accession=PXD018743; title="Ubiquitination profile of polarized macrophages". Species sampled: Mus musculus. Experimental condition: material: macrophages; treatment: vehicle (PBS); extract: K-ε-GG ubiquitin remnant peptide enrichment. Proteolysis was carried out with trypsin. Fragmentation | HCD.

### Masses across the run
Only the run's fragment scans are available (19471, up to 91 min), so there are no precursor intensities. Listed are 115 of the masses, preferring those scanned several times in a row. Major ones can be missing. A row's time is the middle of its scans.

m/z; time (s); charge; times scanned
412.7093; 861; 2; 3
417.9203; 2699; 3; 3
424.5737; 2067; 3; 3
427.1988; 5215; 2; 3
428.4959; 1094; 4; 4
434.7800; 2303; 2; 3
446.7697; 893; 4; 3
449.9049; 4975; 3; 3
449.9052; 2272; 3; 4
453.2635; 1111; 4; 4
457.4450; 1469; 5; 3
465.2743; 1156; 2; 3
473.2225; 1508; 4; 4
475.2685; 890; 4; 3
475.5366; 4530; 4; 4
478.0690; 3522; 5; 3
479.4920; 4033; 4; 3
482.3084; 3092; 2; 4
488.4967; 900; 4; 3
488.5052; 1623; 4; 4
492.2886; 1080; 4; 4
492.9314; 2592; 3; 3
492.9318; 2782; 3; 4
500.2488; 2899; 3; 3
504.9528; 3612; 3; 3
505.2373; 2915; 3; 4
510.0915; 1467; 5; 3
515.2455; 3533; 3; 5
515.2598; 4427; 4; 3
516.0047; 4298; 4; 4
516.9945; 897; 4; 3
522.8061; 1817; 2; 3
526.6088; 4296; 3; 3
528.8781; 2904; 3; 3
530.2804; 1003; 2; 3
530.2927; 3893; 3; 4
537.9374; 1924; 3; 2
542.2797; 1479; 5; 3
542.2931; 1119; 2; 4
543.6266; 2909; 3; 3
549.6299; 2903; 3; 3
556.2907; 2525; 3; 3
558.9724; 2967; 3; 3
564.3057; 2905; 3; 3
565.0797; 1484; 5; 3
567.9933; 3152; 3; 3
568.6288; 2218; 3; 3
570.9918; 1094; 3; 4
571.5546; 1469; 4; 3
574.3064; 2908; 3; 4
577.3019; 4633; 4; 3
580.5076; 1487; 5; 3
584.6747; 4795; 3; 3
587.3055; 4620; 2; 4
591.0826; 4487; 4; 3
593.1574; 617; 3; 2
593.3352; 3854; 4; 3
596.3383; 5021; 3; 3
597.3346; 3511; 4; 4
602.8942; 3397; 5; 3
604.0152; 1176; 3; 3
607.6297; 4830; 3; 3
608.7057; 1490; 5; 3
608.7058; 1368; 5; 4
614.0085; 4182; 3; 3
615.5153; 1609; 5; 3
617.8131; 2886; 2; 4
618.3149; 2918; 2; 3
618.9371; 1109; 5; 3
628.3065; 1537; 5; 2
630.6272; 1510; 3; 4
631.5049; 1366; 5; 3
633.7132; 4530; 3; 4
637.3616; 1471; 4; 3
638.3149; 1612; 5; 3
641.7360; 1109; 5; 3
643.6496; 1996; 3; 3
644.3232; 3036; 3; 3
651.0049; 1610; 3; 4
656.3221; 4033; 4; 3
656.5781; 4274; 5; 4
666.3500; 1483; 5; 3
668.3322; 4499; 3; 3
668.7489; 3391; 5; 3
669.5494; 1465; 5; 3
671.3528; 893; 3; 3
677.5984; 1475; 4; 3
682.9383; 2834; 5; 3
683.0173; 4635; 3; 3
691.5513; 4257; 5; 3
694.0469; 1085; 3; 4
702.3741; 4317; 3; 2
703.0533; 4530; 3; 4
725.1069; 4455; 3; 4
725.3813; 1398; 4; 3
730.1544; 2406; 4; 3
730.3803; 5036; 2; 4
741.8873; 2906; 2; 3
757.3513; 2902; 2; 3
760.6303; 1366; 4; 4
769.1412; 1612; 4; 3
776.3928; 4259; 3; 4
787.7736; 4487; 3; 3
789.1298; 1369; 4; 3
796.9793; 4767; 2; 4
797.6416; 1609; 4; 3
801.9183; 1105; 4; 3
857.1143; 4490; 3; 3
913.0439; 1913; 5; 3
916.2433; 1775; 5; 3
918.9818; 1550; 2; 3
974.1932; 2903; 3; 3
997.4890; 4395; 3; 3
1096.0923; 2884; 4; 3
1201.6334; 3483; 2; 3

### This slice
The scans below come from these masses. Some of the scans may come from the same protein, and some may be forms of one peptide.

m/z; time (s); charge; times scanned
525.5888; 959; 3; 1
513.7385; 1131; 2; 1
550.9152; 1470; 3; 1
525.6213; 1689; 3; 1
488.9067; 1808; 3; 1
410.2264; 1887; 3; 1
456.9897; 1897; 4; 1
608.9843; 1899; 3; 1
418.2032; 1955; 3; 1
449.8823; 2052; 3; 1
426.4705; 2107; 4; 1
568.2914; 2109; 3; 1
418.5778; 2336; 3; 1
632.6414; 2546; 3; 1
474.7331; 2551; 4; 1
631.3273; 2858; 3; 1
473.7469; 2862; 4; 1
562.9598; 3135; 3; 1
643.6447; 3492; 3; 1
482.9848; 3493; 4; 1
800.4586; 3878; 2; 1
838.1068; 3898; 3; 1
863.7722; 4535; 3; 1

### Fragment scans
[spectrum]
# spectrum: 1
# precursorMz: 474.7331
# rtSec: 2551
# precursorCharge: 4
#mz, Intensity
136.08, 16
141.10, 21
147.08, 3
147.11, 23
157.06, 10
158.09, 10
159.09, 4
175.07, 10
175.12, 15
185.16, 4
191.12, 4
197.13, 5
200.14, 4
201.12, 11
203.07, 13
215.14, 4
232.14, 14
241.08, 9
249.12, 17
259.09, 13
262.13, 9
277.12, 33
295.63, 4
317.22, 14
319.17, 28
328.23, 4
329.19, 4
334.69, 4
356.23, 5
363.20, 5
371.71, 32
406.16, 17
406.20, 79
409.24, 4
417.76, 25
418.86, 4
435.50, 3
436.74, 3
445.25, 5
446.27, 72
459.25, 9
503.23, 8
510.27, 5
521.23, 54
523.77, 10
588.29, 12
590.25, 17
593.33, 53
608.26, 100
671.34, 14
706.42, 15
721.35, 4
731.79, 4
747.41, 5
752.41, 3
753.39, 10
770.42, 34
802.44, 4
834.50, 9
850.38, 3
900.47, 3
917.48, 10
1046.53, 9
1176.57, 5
Peak annotations: 175.12 -> y1 | 232.14 -> y2 | 319.17 -> y3 | 406.20 -> y4 | 521.23 -> y5 | 608.26 -> y6 | 721.35 -> y7 | 850.38 -> y8 | 671.34 -> b5 | 770.42 -> b6 | 917.48 -> b7 | 459.25 -> b7^2 | 1046.53 -> b8 | 523.77 -> b8^2 | 588.29 -> b9^2 | 158.09 -> y1-17 | 590.25 -> y6-18 | 295.63 -> y6-18^2 | 752.41 -> b6-18 | 753.39 -> b6-17 | 147.08 -> internal-SS-28 | 157.06 -> internal-SS-18 | 175.07 -> internal-SS | 201.12 -> internal-IS | 203.07 -> internal-SN[+0.9840] | 241.08 -> internal-EE-18 | 249.12 -> internal-FE-28 | 259.09 -> internal-EE | 277.12 -> internal-FE | 406.16 -> internal-FEE
Call: K[+114.0429]KENGVFEEISN[+0.9840]SSGR
Estimated confidence: 0.90
Source protein: Neuroplastin (Nptn, P97300)

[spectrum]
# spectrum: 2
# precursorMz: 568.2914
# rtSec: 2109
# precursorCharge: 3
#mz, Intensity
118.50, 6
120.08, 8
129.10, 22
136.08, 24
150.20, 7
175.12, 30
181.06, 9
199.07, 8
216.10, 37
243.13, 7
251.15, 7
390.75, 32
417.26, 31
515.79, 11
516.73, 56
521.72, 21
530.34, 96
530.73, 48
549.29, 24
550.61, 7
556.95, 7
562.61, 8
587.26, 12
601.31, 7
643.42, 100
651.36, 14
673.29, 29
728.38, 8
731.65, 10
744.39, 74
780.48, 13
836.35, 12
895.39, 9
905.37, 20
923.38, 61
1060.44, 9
Peak annotations: 175.12 -> y1 | 417.26 -> y2 | 530.34 -> y3 | 643.42 -> y4 | 780.48 -> y5 | 390.75 -> y5^2 | 515.79 -> y7^2 | 651.36 -> y9^2 | 744.39 -> y11^2 | 216.10 -> b2 | 673.29 -> b6 | 836.35 -> b7 | 923.38 -> b8 | 1060.44 -> b9 | 530.73 -> b9^2 | 587.26 -> b10^2 | 199.07 -> b2-17 | 905.37 -> b8-18 | 521.72 -> b9-18^2 | 895.39 -> a8 | 562.61 -> p-17^3 | 251.15 -> internal-HL | 136.08 -> imm(Y)
Call: SQADRDYSHLLK[+114.0429]R
Estimated confidence: 0.99
Source protein: RUN domain-containing protein 1 (Rundc1, Q0VDN7)

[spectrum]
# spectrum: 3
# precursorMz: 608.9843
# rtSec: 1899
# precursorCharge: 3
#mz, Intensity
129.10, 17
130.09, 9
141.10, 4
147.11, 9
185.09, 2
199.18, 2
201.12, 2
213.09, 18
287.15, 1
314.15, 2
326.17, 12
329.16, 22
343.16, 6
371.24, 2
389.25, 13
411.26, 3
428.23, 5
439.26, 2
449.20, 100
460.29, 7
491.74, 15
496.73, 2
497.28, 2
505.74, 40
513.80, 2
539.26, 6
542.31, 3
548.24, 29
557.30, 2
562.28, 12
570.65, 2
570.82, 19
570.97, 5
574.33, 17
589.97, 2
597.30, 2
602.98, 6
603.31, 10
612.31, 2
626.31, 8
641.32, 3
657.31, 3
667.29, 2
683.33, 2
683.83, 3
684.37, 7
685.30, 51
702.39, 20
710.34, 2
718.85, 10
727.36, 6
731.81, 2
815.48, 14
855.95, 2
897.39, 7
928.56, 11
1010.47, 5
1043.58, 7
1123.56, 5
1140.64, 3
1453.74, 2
Peak annotations: 147.11 -> y1 | 389.25 -> y2 | 460.29 -> y3 | 574.33 -> y4 | 702.39 -> y5 | 815.48 -> y6 | 928.56 -> y7 | 1043.58 -> y8 | 1140.64 -> y9 | 570.82 -> y9^2 | 548.24 -> b4 | 685.30 -> b5 | 343.16 -> b5^2 | 897.39 -> b7 | 449.20 -> b7^2 | 1010.47 -> b8 | 505.74 -> b8^2 | 1123.56 -> b9 | 562.28 -> b9^2 | 626.31 -> b10^2 | 683.33 -> b11^2 | 718.85 -> b12^2 | 129.10 -> y1-18 | 130.09 -> y1-17 | 371.24 -> y2-18 | 557.30 -> y4-17 | 287.15 -> b2-17 | 667.29 -> b5-18 | 496.73 -> b8-18^2 | 710.34 -> b12-17^2 | 657.31 -> a5 | 602.98 -> p-18^3 | 603.31 -> p-17^3 | 185.09 -> internal-PD-28 | 213.09 -> internal-PD | 326.17 -> internal-PDL | 428.23 -> internal-NAK[+114.0429] | 439.26 -> internal-PDLI | 683.83 -> b11^2 isotope
Call: FREDHPDLIQNAK[+114.0429]K
Estimated confidence: 0.99
Source protein: Nucleolar transcription factor 1 (Ubtf, P25976)

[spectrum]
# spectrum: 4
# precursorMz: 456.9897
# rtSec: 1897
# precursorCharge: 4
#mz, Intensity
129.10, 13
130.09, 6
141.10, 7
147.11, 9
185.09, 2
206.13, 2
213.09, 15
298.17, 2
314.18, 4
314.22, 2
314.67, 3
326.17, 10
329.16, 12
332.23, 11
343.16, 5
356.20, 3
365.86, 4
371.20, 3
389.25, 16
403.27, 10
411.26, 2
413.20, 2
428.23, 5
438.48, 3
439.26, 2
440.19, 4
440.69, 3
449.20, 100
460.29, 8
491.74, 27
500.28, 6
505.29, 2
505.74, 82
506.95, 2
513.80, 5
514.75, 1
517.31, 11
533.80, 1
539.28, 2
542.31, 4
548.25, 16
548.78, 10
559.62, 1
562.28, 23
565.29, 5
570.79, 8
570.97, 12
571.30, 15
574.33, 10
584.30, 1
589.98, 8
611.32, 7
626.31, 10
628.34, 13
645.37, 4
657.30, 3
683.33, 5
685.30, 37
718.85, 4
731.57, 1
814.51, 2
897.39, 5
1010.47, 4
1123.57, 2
Same neutral mass as scan 3, at another charge and at about the same time. Shared peaks include scan 3's b9^2, b10^2, b11^2, b12^2, y1, y2, y3 and y4.
Peak annotations: 147.11 -> y1 | 389.25 -> y2 | 460.29 -> y3 | 574.33 -> y4 | 685.30 -> b5 | 343.16 -> b5^2 | 897.39 -> b7 | 449.20 -> b7^2 | 1010.47 -> b8 | 505.74 -> b8^2 | 562.28 -> b9^2 | 626.31 -> b10^2 | 683.33 -> b11^2 | 718.85 -> b12^2 | 129.10 -> y1-18 | 130.09 -> y1-17 | 440.19 -> b7-18^2 | 440.69 -> b7-17^2 | 185.09 -> internal-PD-28 | 213.09 -> internal-PD | 314.18 -> internal-AK[+114.0429] | 326.17 -> internal-PDL | 428.23 -> internal-NAK[+114.0429] | 439.26 -> internal-PDLI
Call: FREDHPDLIQNAK[+114.0429]K
Estimated confidence: 0.99
Source protein: Nucleolar transcription factor 1 (Ubtf, P25976)

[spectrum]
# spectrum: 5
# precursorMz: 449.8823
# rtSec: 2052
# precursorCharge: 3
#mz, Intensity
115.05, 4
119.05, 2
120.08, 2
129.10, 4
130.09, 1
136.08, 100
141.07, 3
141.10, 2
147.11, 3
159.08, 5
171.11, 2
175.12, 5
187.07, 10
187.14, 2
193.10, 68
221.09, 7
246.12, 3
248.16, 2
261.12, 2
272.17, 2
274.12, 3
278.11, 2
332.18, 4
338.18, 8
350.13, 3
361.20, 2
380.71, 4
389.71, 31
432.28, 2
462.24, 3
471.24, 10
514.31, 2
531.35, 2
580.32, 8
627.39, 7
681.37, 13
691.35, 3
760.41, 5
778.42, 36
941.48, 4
Peak annotations: 175.12 -> y1 | 338.18 -> y2 | 580.32 -> y3 | 681.37 -> y4 | 778.42 -> y5 | 389.71 -> y5^2 | 941.48 -> y6 | 471.24 -> y6^2 | 221.09 -> b2 | 278.11 -> b3 | 332.18 -> y4-18^2 | 760.41 -> y5-18 | 380.71 -> y5-18^2 | 462.24 -> y6-18^2 | 193.10 -> a2 | 159.08 -> internal-GE-28 | 187.07 -> internal-GE | 261.12 -> internal-YP | 350.13 -> internal-YGE | 136.08 -> imm(Y)
Call: GYGEYPTK[+114.0429]YR
Estimated confidence: 0.99
Source protein: TBC1 domain family member 31 (Tbc1d31, Q6NXY1)

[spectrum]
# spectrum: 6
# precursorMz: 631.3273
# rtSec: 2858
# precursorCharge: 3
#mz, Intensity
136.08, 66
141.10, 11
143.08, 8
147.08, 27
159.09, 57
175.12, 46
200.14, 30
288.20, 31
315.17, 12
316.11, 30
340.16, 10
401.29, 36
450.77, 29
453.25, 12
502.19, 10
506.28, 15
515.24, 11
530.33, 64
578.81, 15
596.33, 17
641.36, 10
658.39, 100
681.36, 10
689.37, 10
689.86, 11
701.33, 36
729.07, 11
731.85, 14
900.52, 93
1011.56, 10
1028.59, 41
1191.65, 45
Peak annotations: 175.12 -> y1 | 288.20 -> y2 | 401.29 -> y3 | 530.33 -> y4 | 658.39 -> y5 | 900.52 -> y6 | 450.77 -> y6^2 | 1191.65 -> y8 | 596.33 -> y8^2 | 689.37 -> y9^2 | 200.14 -> b2 | 315.17 -> b3 | 515.24 -> b5 | 701.33 -> b6 | 641.36 -> y5-17 | 1011.56 -> y7-17 | 506.28 -> y7-17^2 | 316.11 -> internal-DEA | 502.19 -> internal-DEAW | 136.08 -> imm(Y) | 159.09 -> imm(W) | 689.86 -> y9^2 isotope
Call: AKDEAWYQK[+114.0429]QELLR
Estimated confidence: 0.99
Source protein: TBC1 domain family member 31 (Tbc1d31, Q6NXY1)

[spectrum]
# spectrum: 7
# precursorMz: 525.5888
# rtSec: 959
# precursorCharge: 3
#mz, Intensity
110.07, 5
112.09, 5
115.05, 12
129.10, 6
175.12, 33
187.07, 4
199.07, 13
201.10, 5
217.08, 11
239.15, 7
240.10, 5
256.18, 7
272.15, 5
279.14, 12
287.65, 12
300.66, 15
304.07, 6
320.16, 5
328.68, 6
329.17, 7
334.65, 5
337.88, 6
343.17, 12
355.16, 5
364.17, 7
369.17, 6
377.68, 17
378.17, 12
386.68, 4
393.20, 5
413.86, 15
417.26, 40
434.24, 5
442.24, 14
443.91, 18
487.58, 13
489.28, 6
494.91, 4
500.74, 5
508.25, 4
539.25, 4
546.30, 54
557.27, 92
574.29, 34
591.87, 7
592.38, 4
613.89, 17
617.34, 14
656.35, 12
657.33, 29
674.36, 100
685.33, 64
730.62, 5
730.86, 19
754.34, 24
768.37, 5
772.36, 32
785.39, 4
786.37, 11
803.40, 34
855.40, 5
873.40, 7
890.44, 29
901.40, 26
Peak annotations: 175.12 -> y1 | 417.26 -> y2 | 546.30 -> y3 | 674.36 -> y4 | 803.40 -> y5 | 890.44 -> y6 | 256.18 -> b2 | 442.24 -> b4 | 557.27 -> b5 | 279.14 -> b5^2 | 685.33 -> b6 | 343.17 -> b6^2 | 772.36 -> b7 | 386.68 -> b7^2 | 901.40 -> b8 | 656.35 -> y4-18 | 657.33 -> y4-17 | 328.68 -> y4-18^2 | 329.17 -> y4-17^2 | 785.39 -> y5-18 | 786.37 -> y5-17 | 393.20 -> y5-18^2 | 873.40 -> y6-17 | 500.74 -> y7-18^2 | 239.15 -> b2-17 | 539.25 -> b5-18 | 334.65 -> b6-17^2 | 754.34 -> b7-18 | 377.68 -> b7-18^2 | 378.17 -> b7-17^2 | 187.07 -> internal-GE | 199.07 -> internal-SE-18 | 217.08 -> internal-SE | 112.09 -> imm(R-17)
Call: VRGEDQSEQEK[+114.0429]R
Estimated confidence: 0.99
Source protein: RUN domain-containing protein 1 (Rundc1, Q0VDN7)

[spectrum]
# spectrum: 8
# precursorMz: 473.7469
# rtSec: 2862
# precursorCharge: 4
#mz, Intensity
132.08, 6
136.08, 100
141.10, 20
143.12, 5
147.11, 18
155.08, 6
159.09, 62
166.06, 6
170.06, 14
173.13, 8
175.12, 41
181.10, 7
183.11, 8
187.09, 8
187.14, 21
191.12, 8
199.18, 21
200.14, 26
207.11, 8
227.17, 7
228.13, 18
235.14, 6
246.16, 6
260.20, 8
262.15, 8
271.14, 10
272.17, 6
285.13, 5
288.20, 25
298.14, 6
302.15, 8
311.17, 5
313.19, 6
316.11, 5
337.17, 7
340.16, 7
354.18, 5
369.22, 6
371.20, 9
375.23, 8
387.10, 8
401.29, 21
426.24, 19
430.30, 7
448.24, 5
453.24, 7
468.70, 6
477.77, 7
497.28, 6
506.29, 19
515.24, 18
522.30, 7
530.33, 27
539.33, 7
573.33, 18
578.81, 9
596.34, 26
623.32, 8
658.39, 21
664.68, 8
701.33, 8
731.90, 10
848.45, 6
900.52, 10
The same neutral mass as scan 6, at another charge and at about the same time. Recurring here: scan 6's b5, b6, y1, y2, y3, y4, y5 and y6.
Peak annotations: 175.12 -> y1 | 288.20 -> y2 | 401.29 -> y3 | 530.33 -> y4 | 658.39 -> y5 | 900.52 -> y6 | 200.14 -> b2 | 515.24 -> b5 | 701.33 -> b6 | 506.29 -> y7-17^2 | 183.11 -> b2-17 | 298.14 -> b3-17 | 199.18 -> internal-LL-28 | 227.17 -> internal-LL | 316.11 -> internal-DEA | 136.08 -> imm(Y) | 159.09 -> imm(W)
Call: AKDEAWYQK[+114.0429]QELLR
Estimated confidence: 0.99
Source protein: TBC1 domain family member 31 (Tbc1d31, Q6NXY1)

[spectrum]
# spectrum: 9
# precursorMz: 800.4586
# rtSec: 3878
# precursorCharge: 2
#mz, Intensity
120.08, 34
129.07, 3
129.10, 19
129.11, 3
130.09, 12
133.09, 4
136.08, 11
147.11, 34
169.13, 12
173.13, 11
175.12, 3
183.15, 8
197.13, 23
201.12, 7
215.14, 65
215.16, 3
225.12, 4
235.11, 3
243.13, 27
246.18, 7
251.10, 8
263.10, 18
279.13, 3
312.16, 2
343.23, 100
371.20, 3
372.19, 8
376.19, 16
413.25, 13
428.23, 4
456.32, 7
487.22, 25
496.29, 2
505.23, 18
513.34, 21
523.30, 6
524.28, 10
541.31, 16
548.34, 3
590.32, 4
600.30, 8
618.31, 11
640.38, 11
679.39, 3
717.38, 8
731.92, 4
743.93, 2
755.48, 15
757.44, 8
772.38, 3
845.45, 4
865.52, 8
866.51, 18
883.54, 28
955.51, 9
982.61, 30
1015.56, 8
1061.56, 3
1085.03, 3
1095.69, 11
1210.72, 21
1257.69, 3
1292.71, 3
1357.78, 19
Peak annotations: 147.11 -> y1 | 246.18 -> y2 | 343.23 -> y3 | 456.32 -> y4 | 513.34 -> y5 | 755.48 -> y6 | 883.54 -> y7 | 982.61 -> y8 | 1095.69 -> y9 | 1210.72 -> y10 | 1357.78 -> y11 | 679.39 -> y11^2 | 243.13 -> b2 | 505.23 -> b4 | 618.31 -> b5 | 717.38 -> b6 | 845.45 -> b7 | 1257.69 -> b10 | 129.10 -> y1-18 | 130.09 -> y1-17 | 866.51 -> y7-17 | 225.12 -> b2-18 | 372.19 -> b3-18 | 487.22 -> b4-18 | 600.30 -> b5-18 | 215.14 -> a2 | 590.32 -> a5 | 169.13 -> internal-PV-28 | 197.13 -> internal-PV | 235.11 -> internal-FD-28 | 263.10 -> internal-FD | 371.20 -> internal-QK[+114.0429] | 376.19 -> internal-IFD | 413.25 -> internal-K[+114.0429]GI | 428.23 -> internal-QK[+114.0429]G | 541.31 -> internal-QK[+114.0429]GI | 120.08 -> imm(F)
Call: EIFDLVQK[+114.0429]GIPVK
Estimated confidence: 0.99
Source protein: E3 ubiquitin-protein ligase RNF149 (Rnf149, Q3U2C5)

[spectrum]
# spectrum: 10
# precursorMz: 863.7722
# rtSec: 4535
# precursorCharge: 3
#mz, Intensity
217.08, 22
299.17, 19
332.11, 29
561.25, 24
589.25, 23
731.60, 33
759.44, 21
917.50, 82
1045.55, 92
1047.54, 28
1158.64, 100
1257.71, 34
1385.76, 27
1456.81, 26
Peak annotations: 759.44 -> y5 | 917.50 -> y7 | 1045.55 -> y8 | 1158.64 -> y9 | 1257.71 -> y10 | 1385.76 -> y11 | 1456.81 -> y12 | 217.08 -> b2 | 332.11 -> b3 | 589.25 -> b6 | 299.17 -> internal-VAQ
Call: TDDSGLTEQSVAQVLQSAK[+114.0429]EQIK
Estimated confidence: 0.90
Source protein: Coatomer subunit zeta-2 (Copz2, Q9JHH9)

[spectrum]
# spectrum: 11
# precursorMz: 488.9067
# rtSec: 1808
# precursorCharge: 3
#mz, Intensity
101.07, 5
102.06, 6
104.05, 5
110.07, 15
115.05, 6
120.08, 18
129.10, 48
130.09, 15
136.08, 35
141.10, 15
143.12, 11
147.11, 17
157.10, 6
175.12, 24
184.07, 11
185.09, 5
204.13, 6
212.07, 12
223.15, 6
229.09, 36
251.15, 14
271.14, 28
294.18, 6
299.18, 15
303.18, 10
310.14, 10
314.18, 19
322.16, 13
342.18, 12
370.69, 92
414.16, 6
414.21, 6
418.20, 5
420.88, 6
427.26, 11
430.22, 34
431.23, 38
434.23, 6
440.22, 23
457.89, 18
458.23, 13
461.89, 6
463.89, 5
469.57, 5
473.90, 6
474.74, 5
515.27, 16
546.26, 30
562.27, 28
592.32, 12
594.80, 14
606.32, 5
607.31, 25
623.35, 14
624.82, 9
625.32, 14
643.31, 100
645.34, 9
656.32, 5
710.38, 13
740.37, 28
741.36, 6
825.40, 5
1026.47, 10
Peak annotations: 147.11 -> y1 | 294.18 -> y2 | 623.35 -> y4 | 710.38 -> y5 | 825.40 -> y6 | 1026.47 -> y8 | 562.27 -> y9^2 | 229.09 -> b2 | 342.18 -> b3 | 129.10 -> y1-18 | 130.09 -> y1-17 | 606.32 -> y4-17 | 212.07 -> b2-17 | 314.18 -> a3 | 414.16 -> internal-PSND | 120.08 -> imm(F)
Call: NNLPSNDSSK[+114.0429]FK
Estimated confidence: 0.99
Source protein: Nucleolar transcription factor 1 (Ubtf, P25976)

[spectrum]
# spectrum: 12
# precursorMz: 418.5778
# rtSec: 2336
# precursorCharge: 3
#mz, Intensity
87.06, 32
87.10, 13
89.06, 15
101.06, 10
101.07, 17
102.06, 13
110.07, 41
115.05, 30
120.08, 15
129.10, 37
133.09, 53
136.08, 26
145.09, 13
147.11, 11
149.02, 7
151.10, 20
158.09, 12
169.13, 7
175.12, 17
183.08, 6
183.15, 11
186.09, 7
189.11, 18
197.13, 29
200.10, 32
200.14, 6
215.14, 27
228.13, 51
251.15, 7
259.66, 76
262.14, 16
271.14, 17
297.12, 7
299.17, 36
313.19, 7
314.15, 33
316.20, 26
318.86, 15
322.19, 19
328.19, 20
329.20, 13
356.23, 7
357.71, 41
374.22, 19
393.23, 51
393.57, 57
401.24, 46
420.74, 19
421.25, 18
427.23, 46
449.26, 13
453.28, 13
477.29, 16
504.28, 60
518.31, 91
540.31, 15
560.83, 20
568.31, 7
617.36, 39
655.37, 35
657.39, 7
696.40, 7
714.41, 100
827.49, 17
Peak annotations: 147.11 -> y1 | 262.14 -> y2 | 504.28 -> y3 | 617.36 -> y4 | 714.41 -> y5 | 357.71 -> y5^2 | 827.49 -> y6 | 228.13 -> b2 | 299.17 -> b3 | 427.23 -> b4 | 540.31 -> b5 | 129.10 -> y1-18 | 696.40 -> y5-18 | 200.14 -> a2 | 313.19 -> internal-AQL | 314.15 -> internal-NAQ | 453.28 -> internal-PLK[+114.0429] | 568.31 -> internal-PLK[+114.0429]D | 87.06 -> imm(N) | 101.07 -> imm(Q)
Call: INAQLPLK[+114.0429]DK
Estimated confidence: 0.99
Source protein: Dephospho-CoA kinase domain-containing protein (Dcakd, Q8BHC4)

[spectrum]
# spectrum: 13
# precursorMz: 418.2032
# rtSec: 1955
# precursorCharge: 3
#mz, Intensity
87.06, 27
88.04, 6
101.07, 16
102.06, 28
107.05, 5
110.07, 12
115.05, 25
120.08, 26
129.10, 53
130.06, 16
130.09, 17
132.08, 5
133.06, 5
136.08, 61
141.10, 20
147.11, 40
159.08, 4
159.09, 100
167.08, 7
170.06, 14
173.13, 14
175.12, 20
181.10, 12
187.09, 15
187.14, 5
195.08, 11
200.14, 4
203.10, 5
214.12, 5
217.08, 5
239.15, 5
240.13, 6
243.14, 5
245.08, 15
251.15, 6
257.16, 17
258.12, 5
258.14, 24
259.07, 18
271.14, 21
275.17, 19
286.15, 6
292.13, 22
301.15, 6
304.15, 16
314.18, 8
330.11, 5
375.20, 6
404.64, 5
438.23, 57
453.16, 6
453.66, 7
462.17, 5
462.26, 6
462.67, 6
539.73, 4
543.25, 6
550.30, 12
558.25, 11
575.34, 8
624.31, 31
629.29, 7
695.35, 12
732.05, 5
Peak annotations: 147.11 -> y1 | 275.17 -> y2 | 438.23 -> y3 | 624.31 -> y4 | 695.35 -> y5 | 314.18 -> b2 | 558.25 -> b4 | 629.29 -> b5 | 129.10 -> y1-18 | 130.09 -> y1-17 | 257.16 -> y2-18 | 258.14 -> y2-17 | 304.15 -> y4-17^2 | 217.08 -> internal-DE-28 | 245.08 -> internal-DE | 258.12 -> internal-AW | 292.13 -> internal-YQ | 88.04 -> imm(D) | 101.07 -> imm(Q) | 102.06 -> imm(E) | 136.08 -> imm(Y) | 159.09 -> imm(W)
Call: AK[+114.0429]DEAWYQK
Estimated confidence: 0.99
Source protein: TBC1 domain family member 31 (Tbc1d31, Q6NXY1)

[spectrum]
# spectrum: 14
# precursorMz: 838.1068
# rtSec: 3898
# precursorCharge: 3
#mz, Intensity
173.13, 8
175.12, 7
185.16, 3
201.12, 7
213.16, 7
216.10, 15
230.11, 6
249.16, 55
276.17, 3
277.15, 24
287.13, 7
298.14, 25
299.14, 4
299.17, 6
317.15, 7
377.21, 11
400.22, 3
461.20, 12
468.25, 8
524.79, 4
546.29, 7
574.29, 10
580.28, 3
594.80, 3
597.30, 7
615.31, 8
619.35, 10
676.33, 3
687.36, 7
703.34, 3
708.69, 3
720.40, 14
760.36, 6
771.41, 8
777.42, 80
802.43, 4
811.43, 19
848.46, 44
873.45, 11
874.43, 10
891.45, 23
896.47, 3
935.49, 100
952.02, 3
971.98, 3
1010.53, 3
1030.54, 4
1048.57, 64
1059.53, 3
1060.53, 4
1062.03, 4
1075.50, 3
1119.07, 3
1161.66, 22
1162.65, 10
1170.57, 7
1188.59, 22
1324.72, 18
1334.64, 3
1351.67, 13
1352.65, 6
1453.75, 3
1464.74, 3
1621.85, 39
Peak annotations: 175.12 -> y1 | 276.17 -> y2 | 377.21 -> y3 | 619.35 -> y4 | 720.40 -> y5 | 777.42 -> y6 | 848.46 -> y7 | 935.49 -> y8 | 468.25 -> y8^2 | 1048.57 -> y9 | 524.79 -> y9^2 | 1161.66 -> y10 | 1324.72 -> y11 | 1453.75 -> y12 | 1621.85 -> y14 | 811.43 -> y14^2 | 896.47 -> y16^2 | 277.15 -> b2 | 891.45 -> b8 | 1059.53 -> b10 | 1188.59 -> b11 | 1351.67 -> b12 | 1464.74 -> b13 | 1119.07 -> b20^2 | 802.43 -> y14-18^2 | 703.34 -> b6-18 | 760.36 -> b7-18 | 873.45 -> b8-18 | 874.43 -> b8-17 | 1170.57 -> b11-18 | 1334.64 -> b12-17 | 249.16 -> a2 | 173.13 -> internal-IS-28 | 201.12 -> internal-IS | 216.10 -> internal-SQ | 230.11 -> internal-QT | 287.13 -> internal-TQG | 298.14 -> internal-PAE | 299.14 -> internal-SQT-18 | 299.17 -> internal-QGL | 317.15 -> internal-SQT | 400.22 -> internal-TQGL | 461.20 -> internal-PAEY | 574.29 -> internal-PAEYL | 1060.53 -> b10 isotope
Call: YISQTQGLPAEYLLSAGTK[+114.0429]TTR
Estimated confidence: 0.99
Source protein: Homeodomain-interacting protein kinase 1 (Hipk1, O88904) (or a close relative)

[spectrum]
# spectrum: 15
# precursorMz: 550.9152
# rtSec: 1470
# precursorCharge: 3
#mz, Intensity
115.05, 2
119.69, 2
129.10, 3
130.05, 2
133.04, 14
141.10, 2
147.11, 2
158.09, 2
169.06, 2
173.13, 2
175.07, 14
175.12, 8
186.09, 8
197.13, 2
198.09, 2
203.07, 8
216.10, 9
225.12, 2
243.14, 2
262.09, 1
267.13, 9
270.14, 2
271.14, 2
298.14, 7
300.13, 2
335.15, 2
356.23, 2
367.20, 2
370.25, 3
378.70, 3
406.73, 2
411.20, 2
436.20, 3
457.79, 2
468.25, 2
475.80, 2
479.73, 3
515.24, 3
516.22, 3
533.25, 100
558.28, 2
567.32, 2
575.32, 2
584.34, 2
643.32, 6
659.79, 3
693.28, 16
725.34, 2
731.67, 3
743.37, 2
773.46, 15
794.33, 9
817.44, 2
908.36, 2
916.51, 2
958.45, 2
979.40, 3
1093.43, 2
Peak annotations: 175.12 -> y1 | 335.15 -> y2 | 436.20 -> y3 | 533.25 -> y4 | 267.13 -> y4^2 | 693.28 -> y5 | 794.33 -> y6 | 908.36 -> y7 | 979.40 -> y8 | 203.07 -> b2 | 558.28 -> b4 | 743.37 -> b6 | 958.45 -> b8 | 479.73 -> b8^2 | 158.09 -> y1-17 | 515.24 -> y4-18 | 516.22 -> y4-17 | 659.79 -> y10-17^2 | 298.14 -> b3-18 | 175.07 -> a2 | 186.09 -> internal-NA | 198.09 -> internal-NT-18 | 216.10 -> internal-NT | 262.09 -> internal-TC[+57.0215] | 300.13 -> internal-NAN | 356.23 -> internal-LK[+114.0429] | 133.04 -> imm(C(cam))
Call: DSLK[+114.0429]NANTC[+57.0215]PTC[+57.0215]R
Estimated confidence: 0.99
Source protein: E3 ubiquitin-protein ligase RNF4 (Rnf4, Q9QZS2)

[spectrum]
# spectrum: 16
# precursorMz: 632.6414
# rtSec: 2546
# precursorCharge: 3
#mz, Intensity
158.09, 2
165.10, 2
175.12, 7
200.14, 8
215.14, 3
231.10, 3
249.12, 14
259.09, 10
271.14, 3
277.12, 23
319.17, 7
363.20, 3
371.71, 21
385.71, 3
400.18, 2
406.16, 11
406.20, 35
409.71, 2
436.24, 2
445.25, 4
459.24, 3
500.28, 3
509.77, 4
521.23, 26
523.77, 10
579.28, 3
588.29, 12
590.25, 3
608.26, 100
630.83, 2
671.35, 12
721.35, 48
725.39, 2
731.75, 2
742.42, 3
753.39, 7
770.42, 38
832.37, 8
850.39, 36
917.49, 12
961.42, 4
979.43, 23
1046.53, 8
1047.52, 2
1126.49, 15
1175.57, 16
The same neutral mass as scan 1, at another charge and at about the same time. The peaks in common include that scan's b9^2, y1, y3, y4, y5, y6, y7 and y8.
Peak annotations: 175.12 -> y1 | 319.17 -> y3 | 406.20 -> y4 | 521.23 -> y5 | 608.26 -> y6 | 721.35 -> y7 | 850.39 -> y8 | 979.43 -> y9 | 500.28 -> b3 | 671.35 -> b5 | 770.42 -> b6 | 385.71 -> b6^2 | 917.49 -> b7 | 1046.53 -> b8 | 523.77 -> b8^2 | 1175.57 -> b9 | 588.29 -> b9^2 | 158.09 -> y1-17 | 590.25 -> y6-18 | 832.37 -> y8-18 | 961.42 -> y9-18 | 753.39 -> b6-17 | 579.28 -> b9-18^2 | 742.42 -> a6 | 231.10 -> internal-EE-28 | 249.12 -> internal-FE-28 | 259.09 -> internal-EE | 271.14 -> internal-NGV | 277.12 -> internal-FE | 400.18 -> internal-ENGV | 406.16 -> internal-FEE
Call: K[+114.0429]KENGVFEEISN[+0.9840]SSGR
Estimated confidence: 0.90
Source protein: Neuroplastin (Nptn, P97300)

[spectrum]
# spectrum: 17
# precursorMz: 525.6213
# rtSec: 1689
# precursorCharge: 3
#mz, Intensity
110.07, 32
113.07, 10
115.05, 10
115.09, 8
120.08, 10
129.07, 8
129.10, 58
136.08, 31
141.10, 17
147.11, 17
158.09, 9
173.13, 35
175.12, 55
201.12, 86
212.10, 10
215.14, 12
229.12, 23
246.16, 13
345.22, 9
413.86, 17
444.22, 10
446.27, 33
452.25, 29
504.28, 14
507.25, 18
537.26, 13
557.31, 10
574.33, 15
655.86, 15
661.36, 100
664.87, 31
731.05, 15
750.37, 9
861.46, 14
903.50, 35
Peak annotations: 175.12 -> y1 | 246.16 -> y2 | 345.22 -> y3 | 446.27 -> y4 | 574.33 -> y5 | 661.36 -> y6 | 903.50 -> y7 | 452.25 -> y7^2 | 229.12 -> b2 | 158.09 -> y1-17 | 664.87 -> y11-18^2 | 201.12 -> a2 | 215.14 -> internal-TL
Call: VEQTTLK[+114.0429]SQTVAR
Estimated confidence: 0.99
Source protein: TBC1 domain family member 13 (Tbc1d13, Q8R3D1)

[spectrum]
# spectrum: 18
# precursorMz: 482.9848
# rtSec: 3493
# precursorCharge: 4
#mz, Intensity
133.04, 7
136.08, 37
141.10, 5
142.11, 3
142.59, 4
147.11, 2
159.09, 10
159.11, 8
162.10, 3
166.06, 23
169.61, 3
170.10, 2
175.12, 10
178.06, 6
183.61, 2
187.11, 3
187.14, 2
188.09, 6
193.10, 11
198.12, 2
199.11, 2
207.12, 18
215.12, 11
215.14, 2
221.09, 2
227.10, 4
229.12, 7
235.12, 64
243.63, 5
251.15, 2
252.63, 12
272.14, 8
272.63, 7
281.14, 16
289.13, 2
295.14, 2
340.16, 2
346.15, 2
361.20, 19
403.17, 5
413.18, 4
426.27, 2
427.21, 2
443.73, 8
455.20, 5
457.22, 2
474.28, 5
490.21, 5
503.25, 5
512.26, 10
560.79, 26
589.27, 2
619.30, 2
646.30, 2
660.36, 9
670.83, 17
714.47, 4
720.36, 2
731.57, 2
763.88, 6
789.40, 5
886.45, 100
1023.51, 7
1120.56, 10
Peak annotations: 175.12 -> y1 | 361.20 -> y2 | 474.28 -> y3 | 660.36 -> y4 | 789.40 -> y5 | 886.45 -> y6 | 443.73 -> y6^2 | 1023.51 -> y7 | 512.26 -> y7^2 | 1120.56 -> y8 | 560.79 -> y8^2 | 670.83 -> y10^2 | 720.36 -> y11^2 | 763.88 -> y12^2 | 403.17 -> b2 | 490.21 -> b3 | 589.27 -> b4 | 295.14 -> b4^2 | 646.30 -> b5 | 503.25 -> y7-18^2 | 133.04 -> a1 | 159.11 -> internal-SV-28 | 187.11 -> internal-SV | 193.10 -> internal-GY-28 | 199.11 -> internal-PE-28 | 207.12 -> internal-PH-28 | 221.09 -> internal-GY | 227.10 -> internal-PE | 235.12 -> internal-PH | 413.18 -> internal-PEW | 455.20 -> internal-GYPH | 136.08 -> imm(Y) | 159.09 -> imm(W)
Call: C[+57.0215]K[+114.0429]SVGYPHPEWIWR
Estimated confidence: 0.99
Source protein: Neuroplastin (Nptn, P97300)

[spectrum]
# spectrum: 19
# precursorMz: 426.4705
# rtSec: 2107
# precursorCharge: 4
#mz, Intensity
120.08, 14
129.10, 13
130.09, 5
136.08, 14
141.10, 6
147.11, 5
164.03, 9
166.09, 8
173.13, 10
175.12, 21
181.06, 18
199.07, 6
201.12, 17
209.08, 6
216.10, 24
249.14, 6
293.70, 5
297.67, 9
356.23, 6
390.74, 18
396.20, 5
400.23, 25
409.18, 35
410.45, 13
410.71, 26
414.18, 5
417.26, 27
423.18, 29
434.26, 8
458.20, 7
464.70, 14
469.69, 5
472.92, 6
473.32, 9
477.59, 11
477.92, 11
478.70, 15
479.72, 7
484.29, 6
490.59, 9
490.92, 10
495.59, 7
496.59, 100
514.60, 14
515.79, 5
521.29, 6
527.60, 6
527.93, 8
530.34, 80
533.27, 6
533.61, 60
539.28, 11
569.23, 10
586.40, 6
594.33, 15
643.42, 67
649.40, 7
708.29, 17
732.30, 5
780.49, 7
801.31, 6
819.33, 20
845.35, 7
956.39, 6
Same neutral mass as scan 2, in a different charge state and at about the same time. Shared peaks include scan 2's b2, y1, y2, y3, y4, y5, y5^2 and y7^2.
Peak annotations: 175.12 -> y1 | 417.26 -> y2 | 530.34 -> y3 | 643.42 -> y4 | 780.49 -> y5 | 390.74 -> y5^2 | 434.26 -> y6^2 | 515.79 -> y7^2 | 472.92 -> y10^3 | 496.59 -> y11^3 | 539.28 -> y12^3 | 216.10 -> b2 | 400.23 -> y2-17 | 199.07 -> b2-17 | 819.33 -> b7-17 | 356.23 -> internal-LK[+114.0429] | 458.20 -> internal-ADRD | 136.08 -> imm(Y)
Call: SQADRDYSHLLK[+114.0429]R
Estimated confidence: 0.99
Source protein: RUN domain-containing protein 1 (Rundc1, Q0VDN7)

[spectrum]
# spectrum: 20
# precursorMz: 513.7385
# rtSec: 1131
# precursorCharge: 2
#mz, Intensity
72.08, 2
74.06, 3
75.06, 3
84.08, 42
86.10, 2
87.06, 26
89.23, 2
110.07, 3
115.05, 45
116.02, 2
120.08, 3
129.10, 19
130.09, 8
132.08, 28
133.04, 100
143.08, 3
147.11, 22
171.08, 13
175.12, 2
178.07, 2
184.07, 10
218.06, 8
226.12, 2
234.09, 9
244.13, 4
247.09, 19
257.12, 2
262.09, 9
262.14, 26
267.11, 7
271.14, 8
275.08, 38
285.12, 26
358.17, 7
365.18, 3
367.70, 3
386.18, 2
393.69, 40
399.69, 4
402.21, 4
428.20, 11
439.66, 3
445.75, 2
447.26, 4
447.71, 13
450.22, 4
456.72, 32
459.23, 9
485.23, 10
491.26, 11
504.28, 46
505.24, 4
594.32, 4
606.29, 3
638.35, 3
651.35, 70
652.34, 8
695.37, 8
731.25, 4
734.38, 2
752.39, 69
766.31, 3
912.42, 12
Peak annotations: 147.11 -> y1 | 262.14 -> y2 | 504.28 -> y3 | 651.35 -> y4 | 752.39 -> y5 | 912.42 -> y6 | 456.72 -> y6^2 | 485.23 -> y7^2 | 115.05 -> b2 | 275.08 -> b3 | 129.10 -> y1-18 | 130.09 -> y1-17 | 244.13 -> y2-18 | 734.38 -> y5-18 | 367.70 -> y5-18^2 | 447.71 -> y6-18^2 | 87.06 -> a2 | 247.09 -> a3 | 218.06 -> internal-GC[+57.0215] | 234.09 -> internal-C[+57.0215]T-28 | 262.09 -> internal-C[+57.0215]T | 358.17 -> internal-K[+114.0429]D | 491.26 -> internal-TFK[+114.0429] | 505.24 -> internal-FK[+114.0429]D | 606.29 -> internal-TFK[+114.0429]D | 74.06 -> imm(T) | 84.08 -> imm(K-17) | 120.08 -> imm(F) | 133.04 -> imm(C(cam))
Call: GGC[+57.0215]TFK[+114.0429]DK
Estimated confidence: 0.99
Source protein: E3 ubiquitin-protein ligase RNF149 (Rnf149, Q3U2C5)

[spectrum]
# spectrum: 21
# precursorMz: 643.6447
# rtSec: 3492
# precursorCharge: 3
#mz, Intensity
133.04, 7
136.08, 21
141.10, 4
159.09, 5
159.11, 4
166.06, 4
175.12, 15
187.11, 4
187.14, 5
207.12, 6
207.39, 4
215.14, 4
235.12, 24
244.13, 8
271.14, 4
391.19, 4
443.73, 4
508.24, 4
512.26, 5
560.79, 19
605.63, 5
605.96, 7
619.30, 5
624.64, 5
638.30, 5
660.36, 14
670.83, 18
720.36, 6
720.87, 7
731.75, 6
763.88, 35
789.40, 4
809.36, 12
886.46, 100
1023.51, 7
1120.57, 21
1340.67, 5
Same neutral mass as scan 18, at another charge and at about the same time. Shared peaks include scan 18's y6^2, y7, y7^2, y8, y8^2, y10^2, y11^2 and y12^2.
Peak annotations: 175.12 -> y1 | 660.36 -> y4 | 789.40 -> y5 | 886.46 -> y6 | 443.73 -> y6^2 | 1023.51 -> y7 | 512.26 -> y7^2 | 1120.57 -> y8 | 560.79 -> y8^2 | 1340.67 -> y10 | 670.83 -> y10^2 | 720.36 -> y11^2 | 763.88 -> y12^2 | 809.36 -> b6 | 133.04 -> a1 | 159.11 -> internal-SV-28 | 187.11 -> internal-SV | 207.12 -> internal-PH-28 | 235.12 -> internal-PH | 244.13 -> internal-SVG | 136.08 -> imm(Y) | 159.09 -> imm(W) | 720.87 -> y11^2 isotope
Call: C[+57.0215]K[+114.0429]SVGYPHPEWIWR
Estimated confidence: 0.99
Source protein: Neuroplastin (Nptn, P97300)

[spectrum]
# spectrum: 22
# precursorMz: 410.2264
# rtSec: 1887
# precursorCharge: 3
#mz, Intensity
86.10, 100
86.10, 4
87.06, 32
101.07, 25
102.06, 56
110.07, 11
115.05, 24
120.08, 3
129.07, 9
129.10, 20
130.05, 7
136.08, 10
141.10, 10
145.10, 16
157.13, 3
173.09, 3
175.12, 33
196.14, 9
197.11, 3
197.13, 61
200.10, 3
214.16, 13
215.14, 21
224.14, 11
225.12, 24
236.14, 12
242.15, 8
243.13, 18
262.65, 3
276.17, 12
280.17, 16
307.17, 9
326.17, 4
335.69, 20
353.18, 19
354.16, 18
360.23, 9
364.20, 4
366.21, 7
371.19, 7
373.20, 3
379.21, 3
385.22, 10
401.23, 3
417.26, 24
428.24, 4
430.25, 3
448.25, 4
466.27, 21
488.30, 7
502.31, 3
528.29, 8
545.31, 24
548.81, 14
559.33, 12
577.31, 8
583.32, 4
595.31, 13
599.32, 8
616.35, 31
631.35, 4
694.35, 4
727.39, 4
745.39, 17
Peak annotations: 175.12 -> y1 | 417.26 -> y2 | 545.31 -> y3 | 616.35 -> y4 | 745.39 -> y5 | 373.20 -> y5^2 | 242.15 -> b2 | 371.19 -> b3 | 528.29 -> y3-17 | 599.32 -> y4-17 | 727.39 -> y5-18 | 364.20 -> y5-18^2 | 224.14 -> b2-18 | 225.12 -> b2-17 | 353.18 -> b3-18 | 354.16 -> b3-17 | 466.27 -> b4-18 | 595.31 -> b5-18 | 101.07 -> a1 | 214.16 -> a2 | 200.10 -> internal-AQ | 215.14 -> internal-LE-28 | 243.13 -> internal-LE | 86.10 -> imm(L/I) | 102.06 -> imm(E)
Call: QLELEAQK[+114.0429]R
Estimated confidence: 0.99
Source protein: TBC1 domain family member 31 (Tbc1d31, Q6NXY1)

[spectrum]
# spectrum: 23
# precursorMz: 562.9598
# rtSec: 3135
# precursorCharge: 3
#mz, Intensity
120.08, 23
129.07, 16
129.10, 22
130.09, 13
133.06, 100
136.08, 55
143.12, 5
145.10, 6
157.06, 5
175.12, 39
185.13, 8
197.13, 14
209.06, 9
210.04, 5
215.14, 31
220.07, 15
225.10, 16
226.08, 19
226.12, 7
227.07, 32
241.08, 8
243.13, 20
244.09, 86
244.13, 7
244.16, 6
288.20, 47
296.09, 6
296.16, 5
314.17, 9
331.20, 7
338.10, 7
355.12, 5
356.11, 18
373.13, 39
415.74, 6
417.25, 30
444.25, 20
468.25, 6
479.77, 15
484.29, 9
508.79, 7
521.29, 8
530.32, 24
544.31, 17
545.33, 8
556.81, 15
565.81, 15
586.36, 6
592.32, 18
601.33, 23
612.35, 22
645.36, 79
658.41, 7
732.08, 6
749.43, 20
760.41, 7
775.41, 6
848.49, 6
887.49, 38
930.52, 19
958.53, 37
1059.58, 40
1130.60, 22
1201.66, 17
Peak annotations: 175.12 -> y1 | 288.20 -> y2 | 417.25 -> y3 | 530.32 -> y4 | 645.36 -> y5 | 887.49 -> y6 | 444.25 -> y6^2 | 958.53 -> y7 | 479.77 -> y7^2 | 1059.58 -> y8 | 1130.60 -> y9 | 565.81 -> y9^2 | 1201.66 -> y10 | 601.33 -> y10^2 | 244.09 -> b2 | 373.13 -> b3 | 314.17 -> y5-18^2 | 521.29 -> y8-18^2 | 556.81 -> y9-18^2 | 592.32 -> y10-18^2 | 226.08 -> b2-18 | 227.07 -> b2-17 | 355.12 -> b3-18 | 356.11 -> b3-17 | 185.13 -> internal-IA | 215.14 -> internal-EI-28 | 226.12 -> internal-AAT-18 | 243.13 -> internal-EI | 244.13 -> internal-AAT
Call: DQEIAATAK[+114.0429]DLEIR
Estimated confidence: 0.99
Source protein: TBC1 domain family member 31 (Tbc1d31, Q6NXY1)

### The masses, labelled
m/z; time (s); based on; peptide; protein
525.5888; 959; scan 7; VRGEDQSEQEK[+114.0429]R; Rundc1
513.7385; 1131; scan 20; GGC[+57.0215]TFK[+114.0429]DK; Rnf149
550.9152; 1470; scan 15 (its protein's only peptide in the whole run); DSLK[+114.0429]NANTC[+57.0215]PTC[+57.0215]R; Rnf4 (rests on one peptide)
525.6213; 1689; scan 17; VEQTTLK[+114.0429]SQTVAR; Tbc1d13
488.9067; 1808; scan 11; NNLPSNDSSK[+114.0429]FK; Ubtf
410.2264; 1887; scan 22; QLELEAQK[+114.0429]R; Tbc1d31
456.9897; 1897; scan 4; FREDHPDLIQNAK[+114.0429]K; Ubtf
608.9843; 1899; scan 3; FREDHPDLIQNAK[+114.0429]K; Ubtf
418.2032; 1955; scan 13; AK[+114.0429]DEAWYQK; Tbc1d31
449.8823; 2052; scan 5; GYGEYPTK[+114.0429]YR; Tbc1d31
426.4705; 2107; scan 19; SQADRDYSHLLK[+114.0429]R; Rundc1
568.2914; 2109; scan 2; SQADRDYSHLLK[+114.0429]R; Rundc1
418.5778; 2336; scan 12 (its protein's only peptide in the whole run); INAQLPLK[+114.0429]DK; Dcakd (rests on one peptide)
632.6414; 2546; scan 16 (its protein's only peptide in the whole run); K[+114.0429]KENGVFEEISN[+0.9840]SSGR; Nptn (rests on one peptide)
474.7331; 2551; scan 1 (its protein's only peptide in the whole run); K[+114.0429]KENGVFEEISN[+0.9840]SSGR; Nptn (rests on one peptide)
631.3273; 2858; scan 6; AKDEAWYQK[+114.0429]QELLR; Tbc1d31
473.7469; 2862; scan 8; AKDEAWYQK[+114.0429]QELLR; Tbc1d31
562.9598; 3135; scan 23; DQEIAATAK[+114.0429]DLEIR; Tbc1d31
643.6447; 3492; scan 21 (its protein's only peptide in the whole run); C[+57.0215]K[+114.0429]SVGYPHPEWIWR; Nptn (rests on one peptide)
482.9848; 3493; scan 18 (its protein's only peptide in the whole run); C[+57.0215]K[+114.0429]SVGYPHPEWIWR; Nptn (rests on one peptide)
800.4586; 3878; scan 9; EIFDLVQK[+114.0429]GIPVK; Rnf149
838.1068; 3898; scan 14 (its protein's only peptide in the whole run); YISQTQGLPAEYLLSAGTK[+114.0429]TTR; Hipk1 (or a close relative) (rests on one peptide)
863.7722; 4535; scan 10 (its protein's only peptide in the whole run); TDDSGLTEQSVAQVLQSAK[+114.0429]EQIK; Copz2 (rests on one peptide)

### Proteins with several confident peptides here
- Scans 1, 16, 18 and 21: 2 peptides of Neuroplastin (Nptn, P97300). These scans cover residues 258-287 of its 397 residues.
- Scans 2, 7 and 19: 2 peptides of RUN domain-containing protein 1 (Rundc1, Q0VDN7). These scans cover residues 164-175 and 374-386 of its 615 residues.
- Scans 3, 4 and 11: 2 peptides of Nucleolar transcription factor 1 (Ubtf, P25976). These scans cover residues 36-47 and 179-192 of its 765 residues.
- Scans 5, 6, 8, 13, 22 and 23: 5 peptides of TBC1 domain family member 31 (Tbc1d31, Q6NXY1). These scans cover residues 421-430, 721-734 and 807-829 of its 996 residues.
- Scans 9 and 20: 2 peptides of E3 ubiquitin-protein ligase RNF149 (Rnf149, Q3U2C5). These scans cover residues 112-119 and 166-178 of its 394 residues.